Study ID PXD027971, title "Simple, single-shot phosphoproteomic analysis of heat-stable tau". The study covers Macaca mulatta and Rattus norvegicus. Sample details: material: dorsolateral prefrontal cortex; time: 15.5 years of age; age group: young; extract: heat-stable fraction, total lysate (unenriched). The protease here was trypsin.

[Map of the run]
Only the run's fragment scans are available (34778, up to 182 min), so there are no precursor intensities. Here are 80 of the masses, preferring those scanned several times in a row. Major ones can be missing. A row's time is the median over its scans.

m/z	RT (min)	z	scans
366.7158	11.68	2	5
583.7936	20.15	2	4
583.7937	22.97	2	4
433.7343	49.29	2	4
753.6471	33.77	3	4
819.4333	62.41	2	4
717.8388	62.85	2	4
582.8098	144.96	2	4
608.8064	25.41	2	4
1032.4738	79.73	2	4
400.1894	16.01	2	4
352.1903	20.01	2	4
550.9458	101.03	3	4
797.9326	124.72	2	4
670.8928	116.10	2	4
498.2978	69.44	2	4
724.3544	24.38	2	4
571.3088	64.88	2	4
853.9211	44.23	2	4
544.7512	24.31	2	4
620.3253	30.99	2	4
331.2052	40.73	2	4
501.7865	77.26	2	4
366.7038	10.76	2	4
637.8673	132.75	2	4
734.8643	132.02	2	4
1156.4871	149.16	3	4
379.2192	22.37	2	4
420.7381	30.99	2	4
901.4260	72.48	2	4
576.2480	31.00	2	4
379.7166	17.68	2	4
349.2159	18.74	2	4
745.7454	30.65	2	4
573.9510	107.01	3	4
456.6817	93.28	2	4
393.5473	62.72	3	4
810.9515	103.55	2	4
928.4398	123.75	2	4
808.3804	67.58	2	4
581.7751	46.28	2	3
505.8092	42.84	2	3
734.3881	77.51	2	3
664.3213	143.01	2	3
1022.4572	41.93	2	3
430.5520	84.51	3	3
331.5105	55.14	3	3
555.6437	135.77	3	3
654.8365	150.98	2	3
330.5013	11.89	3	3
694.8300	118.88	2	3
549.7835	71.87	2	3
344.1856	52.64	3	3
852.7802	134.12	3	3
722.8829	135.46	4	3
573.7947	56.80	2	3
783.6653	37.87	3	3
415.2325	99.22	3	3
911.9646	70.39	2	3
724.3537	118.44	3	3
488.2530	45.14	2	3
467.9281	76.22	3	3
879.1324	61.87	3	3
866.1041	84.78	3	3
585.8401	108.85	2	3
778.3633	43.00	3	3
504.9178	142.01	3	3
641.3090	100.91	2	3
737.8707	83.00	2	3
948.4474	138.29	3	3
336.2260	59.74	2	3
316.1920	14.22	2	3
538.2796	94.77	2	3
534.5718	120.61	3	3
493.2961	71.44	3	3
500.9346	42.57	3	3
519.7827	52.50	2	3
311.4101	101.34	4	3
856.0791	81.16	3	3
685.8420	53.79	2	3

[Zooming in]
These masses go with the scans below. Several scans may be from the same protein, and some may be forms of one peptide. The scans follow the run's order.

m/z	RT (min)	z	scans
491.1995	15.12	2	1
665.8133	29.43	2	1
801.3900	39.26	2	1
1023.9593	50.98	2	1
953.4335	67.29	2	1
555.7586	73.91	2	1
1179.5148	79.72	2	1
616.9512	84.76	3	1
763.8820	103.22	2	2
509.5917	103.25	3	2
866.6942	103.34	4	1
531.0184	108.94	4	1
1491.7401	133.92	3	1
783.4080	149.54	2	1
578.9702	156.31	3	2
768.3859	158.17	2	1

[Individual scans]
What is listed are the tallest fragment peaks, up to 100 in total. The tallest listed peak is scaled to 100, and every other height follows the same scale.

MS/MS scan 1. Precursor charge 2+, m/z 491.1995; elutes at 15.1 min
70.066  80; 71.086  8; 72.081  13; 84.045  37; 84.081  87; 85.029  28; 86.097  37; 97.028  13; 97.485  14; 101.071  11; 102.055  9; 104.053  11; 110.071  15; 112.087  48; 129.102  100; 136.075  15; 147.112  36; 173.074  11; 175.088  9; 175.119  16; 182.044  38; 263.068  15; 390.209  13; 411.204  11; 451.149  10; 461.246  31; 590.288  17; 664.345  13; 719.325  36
Candidates:
* DM(+15.99)EEASQR | secure, 99%
Fragment annotation:
  112.09 R-NH3 immonium
  84.05 E-H2O immonium
  719.33 y6
  461.25 y4
  590.29 y5
  175.12 y1
  263.07 b2
  390.21 y3
  104.05 M immonium
  101.07 Q immonium
  102.06 E immonium

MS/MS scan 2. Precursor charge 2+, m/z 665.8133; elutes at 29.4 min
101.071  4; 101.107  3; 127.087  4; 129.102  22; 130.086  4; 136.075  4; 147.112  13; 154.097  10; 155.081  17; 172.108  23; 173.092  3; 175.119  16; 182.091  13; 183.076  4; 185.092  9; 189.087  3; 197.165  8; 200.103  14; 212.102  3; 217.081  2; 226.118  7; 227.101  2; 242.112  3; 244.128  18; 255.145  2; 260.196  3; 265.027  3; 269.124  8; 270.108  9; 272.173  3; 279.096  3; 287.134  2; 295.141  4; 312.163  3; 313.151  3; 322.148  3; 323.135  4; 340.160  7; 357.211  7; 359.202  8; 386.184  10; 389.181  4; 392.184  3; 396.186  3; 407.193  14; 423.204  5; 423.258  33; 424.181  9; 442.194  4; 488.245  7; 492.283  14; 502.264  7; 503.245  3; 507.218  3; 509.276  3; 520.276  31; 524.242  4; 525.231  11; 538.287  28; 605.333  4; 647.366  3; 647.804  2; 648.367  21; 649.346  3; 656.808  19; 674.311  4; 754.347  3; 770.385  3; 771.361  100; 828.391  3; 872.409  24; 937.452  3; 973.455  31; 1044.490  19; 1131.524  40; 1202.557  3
Candidates:
* QASATTPGQ(+0.98)ESPR | secure, 98%
Fragment annotation:
  771.36 y7
  1131.52 y11
  973.46 y9
  872.41 y8
  172.11 a2
  656.81 precursor-H2O^2
  1044.49 y10
  155.08 int PG
  175.12 y1
  200.10 b2
  182.09 b2-H2O
  386.18 y7^2
  185.09 int SP
  270.11 b3-NH3
  359.20 y3
  269.12 b3-H2O
  488.25 y4
  340.16 b4-H2O
  674.31 y6
  442.19 b5-NH3
  101.07 a1
  183.08 b2-NH3
  127.09 int PG-CO
  1202.56 y12
  173.09 int AT
  189.09 int ES-CO
  272.17 y2
  255.15 y2-NH3
  217.08 int ES
  287.13 b3

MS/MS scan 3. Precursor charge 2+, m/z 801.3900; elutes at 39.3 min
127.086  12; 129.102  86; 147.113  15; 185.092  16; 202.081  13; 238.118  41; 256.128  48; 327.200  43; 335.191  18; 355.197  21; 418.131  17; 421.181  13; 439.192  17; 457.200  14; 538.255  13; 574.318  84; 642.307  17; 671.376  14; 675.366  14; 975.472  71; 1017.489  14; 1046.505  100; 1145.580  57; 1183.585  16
Candidates:
* SNPSAVAGNETPAASTK | secure, 99%
Fragment annotation:
  1046.51 y11
  129.10 y1-H2O
  574.32 y6
  975.47 y10
  1145.58 y12
  256.13 int PSA
  238.12 int PSA-H2O
  355.20 int PSAV
  335.19 y3
  439.19 b5-H2O
  185.09 int PS
  147.11 y1
  675.37 y7
  457.20 b5
  538.26 b6-H2O
  202.08 b2

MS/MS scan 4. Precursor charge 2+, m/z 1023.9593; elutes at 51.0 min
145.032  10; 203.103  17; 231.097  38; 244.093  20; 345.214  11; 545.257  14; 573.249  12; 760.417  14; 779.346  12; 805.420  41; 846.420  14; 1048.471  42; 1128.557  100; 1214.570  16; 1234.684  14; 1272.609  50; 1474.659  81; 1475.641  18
Candidates:
* TEENVSDGSPNAGSVEQ(+0.98)TPK | probable, 85%
Fragment annotation:
  1128.56 y11
  1474.66 y15
  1272.61 y13
  231.10 b2
  244.09 int EN
  203.10 a2
  846.42 y8
  545.26 a5
  573.25 b5
  345.21 y3

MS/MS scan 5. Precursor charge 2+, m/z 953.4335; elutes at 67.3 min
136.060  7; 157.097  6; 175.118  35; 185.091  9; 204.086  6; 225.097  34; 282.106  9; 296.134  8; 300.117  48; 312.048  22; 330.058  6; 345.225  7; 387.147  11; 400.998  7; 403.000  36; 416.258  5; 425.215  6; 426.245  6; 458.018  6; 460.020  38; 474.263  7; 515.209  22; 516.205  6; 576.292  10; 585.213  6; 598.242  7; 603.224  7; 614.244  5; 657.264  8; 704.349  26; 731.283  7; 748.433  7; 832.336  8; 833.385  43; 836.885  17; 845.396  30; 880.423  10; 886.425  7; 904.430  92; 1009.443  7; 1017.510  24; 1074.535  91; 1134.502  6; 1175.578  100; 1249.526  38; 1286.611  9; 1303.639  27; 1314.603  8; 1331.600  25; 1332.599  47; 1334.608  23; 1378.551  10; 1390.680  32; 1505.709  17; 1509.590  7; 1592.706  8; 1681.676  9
Candidates:
* TDPSDSQTGLAEQC(+57.02)AGIR | secure, 99%
Fragment annotation:
  1175.58 y11
  904.43 y8
  1074.54 y10
  300.12 int DPS
  833.39 y7
  175.12 y1
  1390.68 y13
  845.40 y16^2
  1303.64 y12
  704.35 y6
  1017.51 y9
  515.21 int PSDSQ
  1505.71 y14
  836.89 y16-NH3^2
  387.15 int PSDS
  576.29 y5
  185.09 int PS
  282.11 int DPS-H2O
  1286.61 y12-NH3
  832.34 b8
  731.28 b7
  603.22 b6
  886.43 y8-H2O
  345.23 y3
  157.10 int PS-CO
  585.21 b6-H2O
  416.26 y4

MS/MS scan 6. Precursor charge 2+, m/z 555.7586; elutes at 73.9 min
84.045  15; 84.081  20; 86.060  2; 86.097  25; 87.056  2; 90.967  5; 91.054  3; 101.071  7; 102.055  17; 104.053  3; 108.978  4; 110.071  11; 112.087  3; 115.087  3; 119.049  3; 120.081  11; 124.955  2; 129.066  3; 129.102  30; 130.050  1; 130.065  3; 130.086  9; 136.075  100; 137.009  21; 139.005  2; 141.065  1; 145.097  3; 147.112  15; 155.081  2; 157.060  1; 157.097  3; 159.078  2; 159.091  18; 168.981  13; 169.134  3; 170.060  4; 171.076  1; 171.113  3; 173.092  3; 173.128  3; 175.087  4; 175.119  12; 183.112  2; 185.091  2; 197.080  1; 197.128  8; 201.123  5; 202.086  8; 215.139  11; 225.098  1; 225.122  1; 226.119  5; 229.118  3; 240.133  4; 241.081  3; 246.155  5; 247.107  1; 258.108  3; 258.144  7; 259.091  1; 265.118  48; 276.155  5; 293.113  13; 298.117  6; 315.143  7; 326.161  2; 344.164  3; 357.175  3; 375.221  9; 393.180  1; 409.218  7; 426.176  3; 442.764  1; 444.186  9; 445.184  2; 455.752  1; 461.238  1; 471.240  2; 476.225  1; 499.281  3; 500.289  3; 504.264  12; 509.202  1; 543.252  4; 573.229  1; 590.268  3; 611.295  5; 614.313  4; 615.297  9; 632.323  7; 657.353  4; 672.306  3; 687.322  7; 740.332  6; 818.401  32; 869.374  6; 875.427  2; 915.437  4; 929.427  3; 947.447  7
Candidates:
* YEWQEVEK | secure, 99%
Fragment annotation:
  136.08 Y immonium
  265.12 a2
  818.40 y6
  129.10 y1-H2O
  84.08 K-NH3 immonium
  159.09 W immonium
  102.06 E immonium
  84.05 E-H2O immonium
  147.11 y1
  293.11 b2
  504.26 y4
  444.19 int EWQ
  615.30 y5-NH3
  130.09 y1-NH3
  375.22 y3
  258.14 y2-H2O
  315.14 int WQ
  632.32 y5
  101.07 Q immonium
  947.45 y7
  201.12 int EV-CO
  276.16 y2
  614.31 y5-H2O
  543.25 int WQEV
  929.43 y7-H2O
  426.18 int EWQ-H2O
  357.18 int QEV
  229.12 int EV
  258.11 int QE
  573.23 int EWQE

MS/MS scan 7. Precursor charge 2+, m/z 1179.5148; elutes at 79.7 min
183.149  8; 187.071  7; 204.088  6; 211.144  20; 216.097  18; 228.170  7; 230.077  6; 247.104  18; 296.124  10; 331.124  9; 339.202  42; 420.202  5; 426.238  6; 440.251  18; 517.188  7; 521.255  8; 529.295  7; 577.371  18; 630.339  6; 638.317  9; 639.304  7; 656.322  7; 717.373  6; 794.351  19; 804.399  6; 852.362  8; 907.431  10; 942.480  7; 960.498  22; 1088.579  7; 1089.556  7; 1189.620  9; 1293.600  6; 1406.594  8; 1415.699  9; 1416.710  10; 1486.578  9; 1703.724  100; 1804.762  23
Candidates:
* KVSDVTSSGVQSFDEEEGETNN | probable, 90%
Fragment annotation:
  960.50 b10
  211.14 b2-NH3
  247.10 y2
  331.12 y3-NH3
  529.30 b5
  942.48 b10-H2O
  228.17 b2
  1088.58 b11
  517.19 y5-NH3
  630.34 b6
  230.08 y2-NH3
  717.37 b7
  804.40 b8

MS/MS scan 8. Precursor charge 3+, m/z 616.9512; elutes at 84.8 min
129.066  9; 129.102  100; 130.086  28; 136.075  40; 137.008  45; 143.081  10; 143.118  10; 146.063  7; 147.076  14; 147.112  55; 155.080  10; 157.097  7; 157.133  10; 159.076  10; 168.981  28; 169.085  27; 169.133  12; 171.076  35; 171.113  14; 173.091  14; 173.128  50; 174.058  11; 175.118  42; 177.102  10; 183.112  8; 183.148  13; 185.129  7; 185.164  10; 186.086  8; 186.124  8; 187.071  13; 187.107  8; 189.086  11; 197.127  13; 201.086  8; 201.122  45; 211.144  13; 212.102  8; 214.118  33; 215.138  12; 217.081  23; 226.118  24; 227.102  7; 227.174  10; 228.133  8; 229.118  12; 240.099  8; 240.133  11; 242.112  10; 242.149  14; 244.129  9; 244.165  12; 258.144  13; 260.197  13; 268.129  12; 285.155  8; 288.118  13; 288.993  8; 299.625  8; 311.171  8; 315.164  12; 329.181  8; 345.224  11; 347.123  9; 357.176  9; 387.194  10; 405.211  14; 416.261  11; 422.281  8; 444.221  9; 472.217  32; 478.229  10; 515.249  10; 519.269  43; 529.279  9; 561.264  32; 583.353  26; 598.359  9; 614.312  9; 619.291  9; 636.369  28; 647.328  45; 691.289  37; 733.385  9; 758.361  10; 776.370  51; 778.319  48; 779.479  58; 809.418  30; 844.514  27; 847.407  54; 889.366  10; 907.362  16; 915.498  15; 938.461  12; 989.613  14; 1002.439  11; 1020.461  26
Compared with scan 5, the neutral mass is about 57.02 Da lighter. Recurring here: scan 5's y1, y3 and y4. Moved by the same mass: that scan's y5 to 519.27, y6 to 647.33, y7 to 776.37, y8 to 847.41.
Candidates:
* TDPSDSQTGLAEQCAGIR | secure, 99%
Fragment annotation:
  847.41 y8
  776.37 y7
  647.33 y6
  519.27 y5
  175.12 y1
  217.08 b2
  189.09 a2
  345.22 y3
  1002.44 b10
  416.26 y4
  758.36 y7-H2O

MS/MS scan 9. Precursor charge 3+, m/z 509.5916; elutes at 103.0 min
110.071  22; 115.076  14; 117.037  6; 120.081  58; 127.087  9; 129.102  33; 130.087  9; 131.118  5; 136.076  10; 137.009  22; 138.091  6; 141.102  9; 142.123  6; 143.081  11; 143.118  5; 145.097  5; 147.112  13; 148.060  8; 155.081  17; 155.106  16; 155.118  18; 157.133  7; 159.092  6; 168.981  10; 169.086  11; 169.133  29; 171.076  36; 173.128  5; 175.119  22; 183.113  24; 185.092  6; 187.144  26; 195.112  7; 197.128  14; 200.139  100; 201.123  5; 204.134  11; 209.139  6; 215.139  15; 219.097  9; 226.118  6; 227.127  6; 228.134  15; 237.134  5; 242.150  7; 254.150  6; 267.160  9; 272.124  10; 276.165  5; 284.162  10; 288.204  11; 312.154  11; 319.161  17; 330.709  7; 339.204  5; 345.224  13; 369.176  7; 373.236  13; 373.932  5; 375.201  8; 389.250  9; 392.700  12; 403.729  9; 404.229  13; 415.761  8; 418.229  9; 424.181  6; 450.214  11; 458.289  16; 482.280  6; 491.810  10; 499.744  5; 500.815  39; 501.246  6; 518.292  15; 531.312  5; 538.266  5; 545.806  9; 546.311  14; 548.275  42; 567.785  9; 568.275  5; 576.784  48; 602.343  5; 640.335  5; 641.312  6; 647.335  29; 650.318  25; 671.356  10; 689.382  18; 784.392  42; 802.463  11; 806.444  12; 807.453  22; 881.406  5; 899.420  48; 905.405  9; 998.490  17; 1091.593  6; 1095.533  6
Candidates:
* NLFGPVDHEELTR | secure, 99%
Fragment annotation:
  200.14 a2
  120.08 F immonium
  899.42 y7
  576.78 y10^2
  548.28 y9^2
  784.39 y6
  647.34 y5
  650.32 y11^2
  175.12 y1
  110.07 H immonium
  998.49 y8
  228.13 b2
  518.29 y4
  392.70 y6^2
  450.21 y7^2
  312.15 int PVD
  567.79 y10-H2O^2
  389.25 y3
  375.20 b3
  369.18 int GPVD
  641.31 y11-H2O^2
  1095.53 y9
  254.15 int GPV
  881.41 y7-H2O
  276.17 y2
  499.74 y8^2
  568.28 y10-NH3^2

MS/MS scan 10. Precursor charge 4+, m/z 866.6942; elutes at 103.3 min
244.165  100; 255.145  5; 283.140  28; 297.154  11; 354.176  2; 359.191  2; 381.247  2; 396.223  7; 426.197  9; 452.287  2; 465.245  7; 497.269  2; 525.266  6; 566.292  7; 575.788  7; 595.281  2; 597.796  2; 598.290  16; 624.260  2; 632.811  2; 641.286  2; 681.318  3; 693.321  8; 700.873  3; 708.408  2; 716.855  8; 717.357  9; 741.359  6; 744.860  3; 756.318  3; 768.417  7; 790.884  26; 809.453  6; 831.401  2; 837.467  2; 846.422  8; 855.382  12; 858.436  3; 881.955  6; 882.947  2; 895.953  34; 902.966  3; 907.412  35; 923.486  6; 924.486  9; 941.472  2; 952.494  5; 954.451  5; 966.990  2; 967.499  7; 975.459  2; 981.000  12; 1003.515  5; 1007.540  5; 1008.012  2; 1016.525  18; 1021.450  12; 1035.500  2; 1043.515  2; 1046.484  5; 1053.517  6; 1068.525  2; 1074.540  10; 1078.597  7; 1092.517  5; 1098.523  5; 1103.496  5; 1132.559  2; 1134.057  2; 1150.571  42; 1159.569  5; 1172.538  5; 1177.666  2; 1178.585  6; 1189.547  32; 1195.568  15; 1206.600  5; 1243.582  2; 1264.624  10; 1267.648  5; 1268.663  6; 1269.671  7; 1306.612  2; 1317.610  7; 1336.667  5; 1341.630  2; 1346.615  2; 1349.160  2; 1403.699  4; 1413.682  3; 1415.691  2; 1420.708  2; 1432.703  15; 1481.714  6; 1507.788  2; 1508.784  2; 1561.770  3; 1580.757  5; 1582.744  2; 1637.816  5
Candidates:
* VPAQESQDVSGSRPAAPLIGAPANPEDTHLVDPK | secure, 99%
Fragment annotation:
  244.17 y2
  1150.57 y10
  895.95 b18^2
  283.14 int PAN
  790.88 b16^2
  1016.53 b21^2
  1432.70 y13
  855.38 b8
  981.00 b20^2
  297.15 int PAQ
  1264.62 y11
  426.20 int PAQE
  717.36 y13^2 isotope
  716.86 y13^2
  693.32 int PEDTHL
  396.22 b4
  575.79 y10^2
  465.25 int HLVD
  525.27 b5
  1053.52 y9
  809.45 y7
  1580.76 b16
  952.49 b19^2
  954.45 b9
  497.27 a5
  632.81 y11^2
  1132.56 y10-H2O
  359.19 y3
  452.29 int PLIGA
  354.18 int APAN
  624.26 int PANPED
  641.29 int PAQESQ
  1008.01 b21-NH3^2
  1035.50 y9-H2O
  1341.63 b13
  708.41 y6
  381.25 int PLIG

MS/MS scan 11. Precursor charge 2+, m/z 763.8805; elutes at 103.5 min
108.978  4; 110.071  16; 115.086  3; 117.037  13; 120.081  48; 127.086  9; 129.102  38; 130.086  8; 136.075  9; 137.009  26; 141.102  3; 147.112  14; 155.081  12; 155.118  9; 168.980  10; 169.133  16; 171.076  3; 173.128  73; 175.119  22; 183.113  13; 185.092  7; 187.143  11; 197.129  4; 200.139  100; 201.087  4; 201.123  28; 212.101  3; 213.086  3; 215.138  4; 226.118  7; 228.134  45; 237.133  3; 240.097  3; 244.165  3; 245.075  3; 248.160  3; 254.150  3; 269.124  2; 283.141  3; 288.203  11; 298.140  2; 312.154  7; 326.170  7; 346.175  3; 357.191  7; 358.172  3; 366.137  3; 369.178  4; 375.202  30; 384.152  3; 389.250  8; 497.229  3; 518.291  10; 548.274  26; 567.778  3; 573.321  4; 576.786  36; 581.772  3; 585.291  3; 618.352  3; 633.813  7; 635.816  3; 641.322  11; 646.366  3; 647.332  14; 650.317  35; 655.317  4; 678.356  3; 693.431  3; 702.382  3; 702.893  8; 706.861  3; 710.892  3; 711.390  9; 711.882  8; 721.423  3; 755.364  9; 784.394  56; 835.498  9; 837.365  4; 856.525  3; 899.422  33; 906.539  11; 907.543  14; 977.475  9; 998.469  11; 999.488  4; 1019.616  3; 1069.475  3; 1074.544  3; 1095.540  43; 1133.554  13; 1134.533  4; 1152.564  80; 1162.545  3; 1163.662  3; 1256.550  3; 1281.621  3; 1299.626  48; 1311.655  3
Same neutral mass as scan 9, in a different charge state. Recurring here: that scan's y4, y5, y6, y7, y9, y9^2, y10^2 and y11^2.
Candidates:
* NLFGPVDHEELTR | secure, 98%
Fragment annotation:
  200.14 a2
  1152.56 y10
  784.39 y6
  120.08 F immonium
  1299.63 y11
  228.13 b2
  1095.54 y9
  576.79 y10^2
  650.32 y11^2
  899.42 y7
  375.20 b3
  548.27 y9^2
  175.12 y1
  110.07 H immonium
  169.13 int PV-CO
  647.33 y5
  155.08 int GP
  187.14 int LT-CO
  518.29 y4
  127.09 int GP-CO
  755.36 precursor-NH3^2
  389.25 y3
  357.19 b3-H2O
  312.15 int PVD
  369.18 int GPVD
  197.13 int PV
  215.14 int LT
  567.78 y10-H2O^2
  254.15 int GPV
  358.17 b3-NH3
  1281.62 y11-H2O
  706.86 y12^2

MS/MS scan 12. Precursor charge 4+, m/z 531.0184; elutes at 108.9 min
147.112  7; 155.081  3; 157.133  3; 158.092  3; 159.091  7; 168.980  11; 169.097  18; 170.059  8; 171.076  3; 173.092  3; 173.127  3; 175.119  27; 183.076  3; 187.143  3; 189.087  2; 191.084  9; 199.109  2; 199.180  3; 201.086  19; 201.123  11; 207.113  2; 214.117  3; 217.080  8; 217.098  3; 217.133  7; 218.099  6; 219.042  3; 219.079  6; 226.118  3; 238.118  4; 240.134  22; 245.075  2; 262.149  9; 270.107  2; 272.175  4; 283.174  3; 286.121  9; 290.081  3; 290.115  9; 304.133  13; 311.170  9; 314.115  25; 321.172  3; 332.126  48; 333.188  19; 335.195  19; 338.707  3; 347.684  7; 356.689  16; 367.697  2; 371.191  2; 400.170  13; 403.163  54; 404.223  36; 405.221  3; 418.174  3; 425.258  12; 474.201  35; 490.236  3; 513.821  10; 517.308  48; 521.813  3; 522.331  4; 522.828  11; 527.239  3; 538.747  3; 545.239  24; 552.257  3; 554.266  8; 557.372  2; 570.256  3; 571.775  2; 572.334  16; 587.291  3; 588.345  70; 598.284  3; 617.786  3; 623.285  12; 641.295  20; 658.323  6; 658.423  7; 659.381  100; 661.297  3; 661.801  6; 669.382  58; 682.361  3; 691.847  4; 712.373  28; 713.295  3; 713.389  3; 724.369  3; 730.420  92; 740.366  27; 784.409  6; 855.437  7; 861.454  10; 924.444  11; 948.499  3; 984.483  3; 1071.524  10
Candidates:
* APGRGDSVPAAASEADPFLHR | secure, 99%
Fragment annotation:
  669.38 y5
  712.37 a8
  740.37 b8
  175.12 y1
  240.13 int PAA
  641.30 b7
  335.20 y5^2
  169.10 b2
  572.33 y4
  425.26 y3
  623.29 b7-H2O
  1071.52 y9
  311.17 int PAAA
  554.27 b6
  855.44 y7
  784.41 y6
  158.09 y1-NH3
  226.12 b3
  984.48 y8
  214.12 int AAA
  571.78 y10^2

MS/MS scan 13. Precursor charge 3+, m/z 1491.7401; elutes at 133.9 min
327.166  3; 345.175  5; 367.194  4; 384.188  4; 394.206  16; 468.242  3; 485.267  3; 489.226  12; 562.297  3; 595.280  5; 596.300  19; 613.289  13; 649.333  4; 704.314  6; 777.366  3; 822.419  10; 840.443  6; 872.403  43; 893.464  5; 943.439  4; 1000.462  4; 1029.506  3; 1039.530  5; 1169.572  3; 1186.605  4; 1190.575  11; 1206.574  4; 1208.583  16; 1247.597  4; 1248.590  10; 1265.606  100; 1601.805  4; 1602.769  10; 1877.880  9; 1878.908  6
Candidates: unassigned

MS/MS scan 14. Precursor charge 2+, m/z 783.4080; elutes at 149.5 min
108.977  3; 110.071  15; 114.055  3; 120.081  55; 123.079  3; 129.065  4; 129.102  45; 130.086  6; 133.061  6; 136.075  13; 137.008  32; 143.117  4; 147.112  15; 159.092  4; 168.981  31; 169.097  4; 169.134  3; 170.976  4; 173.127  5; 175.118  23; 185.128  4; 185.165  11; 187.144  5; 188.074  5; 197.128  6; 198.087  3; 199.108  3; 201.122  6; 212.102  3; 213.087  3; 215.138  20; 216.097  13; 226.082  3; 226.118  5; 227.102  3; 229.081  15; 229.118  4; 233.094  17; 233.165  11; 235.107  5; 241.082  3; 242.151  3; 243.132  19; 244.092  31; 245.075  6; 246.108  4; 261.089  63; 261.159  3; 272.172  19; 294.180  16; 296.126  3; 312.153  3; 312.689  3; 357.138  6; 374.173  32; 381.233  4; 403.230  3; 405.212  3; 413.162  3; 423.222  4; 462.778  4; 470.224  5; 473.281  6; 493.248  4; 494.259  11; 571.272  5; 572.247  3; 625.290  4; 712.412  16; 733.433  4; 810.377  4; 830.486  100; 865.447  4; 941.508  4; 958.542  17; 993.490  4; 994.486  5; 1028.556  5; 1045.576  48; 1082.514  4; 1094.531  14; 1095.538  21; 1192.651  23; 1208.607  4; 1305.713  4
Candidates:
* MELFSQPFIQAVR | secure, 99%
Fragment annotation:
  830.49 y7
  261.09 b2
  120.08 F immonium
  1045.58 y9
  374.17 b3
  1192.65 y10
  175.12 y1
  215.14 int EL-CO
  243.13 int EL
  233.09 a2
  958.54 y8
  216.10 int SQ
  233.17 int LF-CO
  473.28 y4
  235.11 int FS
  226.12 int QP
  1028.56 y9-NH3
  941.51 y8-NH3
  733.43 y6
  242.15 int IQ
  261.16 int LF
  198.09 int SQ-H2O

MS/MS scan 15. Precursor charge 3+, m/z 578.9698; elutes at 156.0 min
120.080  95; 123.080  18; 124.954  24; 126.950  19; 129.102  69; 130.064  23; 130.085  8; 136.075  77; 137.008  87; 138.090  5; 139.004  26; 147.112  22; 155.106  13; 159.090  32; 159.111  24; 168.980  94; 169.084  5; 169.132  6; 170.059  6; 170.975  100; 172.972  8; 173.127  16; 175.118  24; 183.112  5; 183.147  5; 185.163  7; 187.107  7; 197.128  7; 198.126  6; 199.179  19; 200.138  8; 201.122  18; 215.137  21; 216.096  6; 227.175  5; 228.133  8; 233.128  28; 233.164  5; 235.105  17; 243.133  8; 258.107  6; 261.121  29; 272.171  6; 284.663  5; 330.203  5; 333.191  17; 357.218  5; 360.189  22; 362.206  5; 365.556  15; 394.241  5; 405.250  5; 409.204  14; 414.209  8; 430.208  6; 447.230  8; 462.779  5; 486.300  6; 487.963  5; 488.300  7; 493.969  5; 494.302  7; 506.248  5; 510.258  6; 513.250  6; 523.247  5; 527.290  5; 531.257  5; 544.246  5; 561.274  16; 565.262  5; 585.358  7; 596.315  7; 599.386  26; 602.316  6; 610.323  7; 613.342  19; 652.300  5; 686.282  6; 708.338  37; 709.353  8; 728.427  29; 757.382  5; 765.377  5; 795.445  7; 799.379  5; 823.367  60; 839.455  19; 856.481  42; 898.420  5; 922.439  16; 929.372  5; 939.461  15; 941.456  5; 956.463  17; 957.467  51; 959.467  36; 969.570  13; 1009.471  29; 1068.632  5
Candidates:
* AKLNWLSVDFNNWK | secure, 99%
Fragment annotation:
  120.08 F immonium
  129.10 y1-H2O
  823.37 y6
  708.34 y5
  159.09 W immonium
  1009.47 y8
  147.11 y1
  613.34 b5
  333.19 y2
  561.27 y4
  922.44 y7
  130.09 y1-NH3
  414.21 int LNW
  447.23 y3
  200.14 b2
  795.45 b7-H2O
  596.32 b5-NH3
  430.21 y3-NH3
  183.11 b2-NH3
  527.29 int LNWL
  544.25 y4-NH3

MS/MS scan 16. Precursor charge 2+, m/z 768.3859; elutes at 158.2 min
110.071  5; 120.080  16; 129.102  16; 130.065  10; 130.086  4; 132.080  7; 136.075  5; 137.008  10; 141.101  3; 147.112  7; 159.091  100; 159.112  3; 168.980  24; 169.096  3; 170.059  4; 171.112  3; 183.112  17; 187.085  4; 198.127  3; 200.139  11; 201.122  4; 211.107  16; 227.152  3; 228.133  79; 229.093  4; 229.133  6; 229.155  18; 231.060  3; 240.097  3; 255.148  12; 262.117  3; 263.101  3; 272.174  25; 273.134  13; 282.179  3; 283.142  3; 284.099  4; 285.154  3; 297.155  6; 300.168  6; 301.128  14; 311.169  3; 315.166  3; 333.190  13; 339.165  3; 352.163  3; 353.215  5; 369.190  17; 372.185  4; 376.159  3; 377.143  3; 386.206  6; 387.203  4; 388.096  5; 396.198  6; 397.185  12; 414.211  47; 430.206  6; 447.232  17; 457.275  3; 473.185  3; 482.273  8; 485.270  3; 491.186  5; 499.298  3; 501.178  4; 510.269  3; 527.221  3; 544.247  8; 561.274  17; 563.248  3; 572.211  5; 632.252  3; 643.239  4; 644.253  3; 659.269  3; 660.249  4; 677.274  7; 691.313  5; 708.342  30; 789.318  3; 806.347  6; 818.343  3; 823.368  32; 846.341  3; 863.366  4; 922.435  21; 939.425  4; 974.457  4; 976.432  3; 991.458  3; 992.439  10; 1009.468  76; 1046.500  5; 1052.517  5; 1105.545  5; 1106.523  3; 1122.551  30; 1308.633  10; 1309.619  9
Against scan 15, this peptide measures about 199.13 Da lighter. Shared peaks include scan 15's y1, y2, y3, y4, y5, y6, y7 and y8. Moved by the same mass: scan 15's b5 to 414.21 (b3 here).
Candidates:
* LNWLSVDFNNWK | secure, 99%
Fragment annotation:
  159.09 W immonium
  228.13 b2
  1009.47 y8
  414.21 b3
  823.37 y6
  708.34 y5
  1122.55 y9
  272.17 int WL-CO
  922.44 y7
  447.23 y3
  183.11 int LS-H2O
  561.27 y4
  369.19 int WLS-H2O
  129.10 y1-H2O
  120.08 F immonium
  211.11 b2-NH3
  301.13 int NW
  273.13 int NW-CO
  333.19 y2
  397.19 b3-NH3
  200.14 a2
  1308.63 y10
  992.44 y8-NH3
  544.25 y4-NH3
  147.11 y1
  300.17 int WL
  430.21 y3-NH3
  806.35 y6-NH3
  396.20 b3-H2O
  691.31 y5-NH3
  491.19 int DFNN
  130.09 y1-NH3
  229.09 int NN
  201.12 int LS
  387.20 int WLS
  262.12 int FN
  377.14 int DFN
  376.16 int FNN
  991.46 y8-H2O
  263.10 int DF
  510.27 b4-NH3

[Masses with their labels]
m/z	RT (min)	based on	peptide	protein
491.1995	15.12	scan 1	DM(+15.99)EEASQR	CDKN1B
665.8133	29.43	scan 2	QASATTPGQ(+0.98)ESPR	Zinc finger piccolo-type domain-containing protein (G7MIM0)
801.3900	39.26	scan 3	SNPSAVAGNETPAASTK	TJP2
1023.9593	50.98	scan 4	TEENVSDGSPNAGSVEQ(+0.98)TPK	CDKN1B
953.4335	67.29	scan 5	TDPSDSQTGLAEQC(+57.02)AGIR	CDKN1B
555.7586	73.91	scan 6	YEWQEVEK	CDKN1B
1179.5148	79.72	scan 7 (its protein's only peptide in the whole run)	KVSDVTSSGVQSFDEEEGETNN	Protein FAM131B (G7MN60) (rests on one peptide)
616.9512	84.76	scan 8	TDPSDSQTGLAEQCAGIR	CDKN1B
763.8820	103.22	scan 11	NLFGPVDHEELTR	CDKN1B
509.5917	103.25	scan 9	NLFGPVDHEELTR	CDKN1B
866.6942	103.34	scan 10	VPAQESQDVSGSRPAAPLIGAPANPEDTHLVDPK	CDKN1B
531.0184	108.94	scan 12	APGRGDSVPAAASEADPFLHR	CABP1
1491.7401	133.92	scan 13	not assigned	-
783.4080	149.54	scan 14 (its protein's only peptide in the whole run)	MELFSQPFIQAVR	NTPCR (rests on one peptide)
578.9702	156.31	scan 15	AKLNWLSVDFNNWK	Ptges3
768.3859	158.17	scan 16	LNWLSVDFNNWK	Ptges3

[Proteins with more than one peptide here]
- Scans 1, 4, 5, 6, 8, 9, 10 and 11: 6 peptides of Cyclin-dependent kinase inhibitor 1B (CDKN1B, A0A1D5RC88). These scans cover residues 31-43, 51-58, 74-81, 101-152 and 170-189 of its 198 residues.
- Scans 15 and 16: 2 peptides of Prostaglandin E synthase 3 (Ptges3, P83868, Rattus norvegicus). These scans cover residues 94-107 of its 160 residues.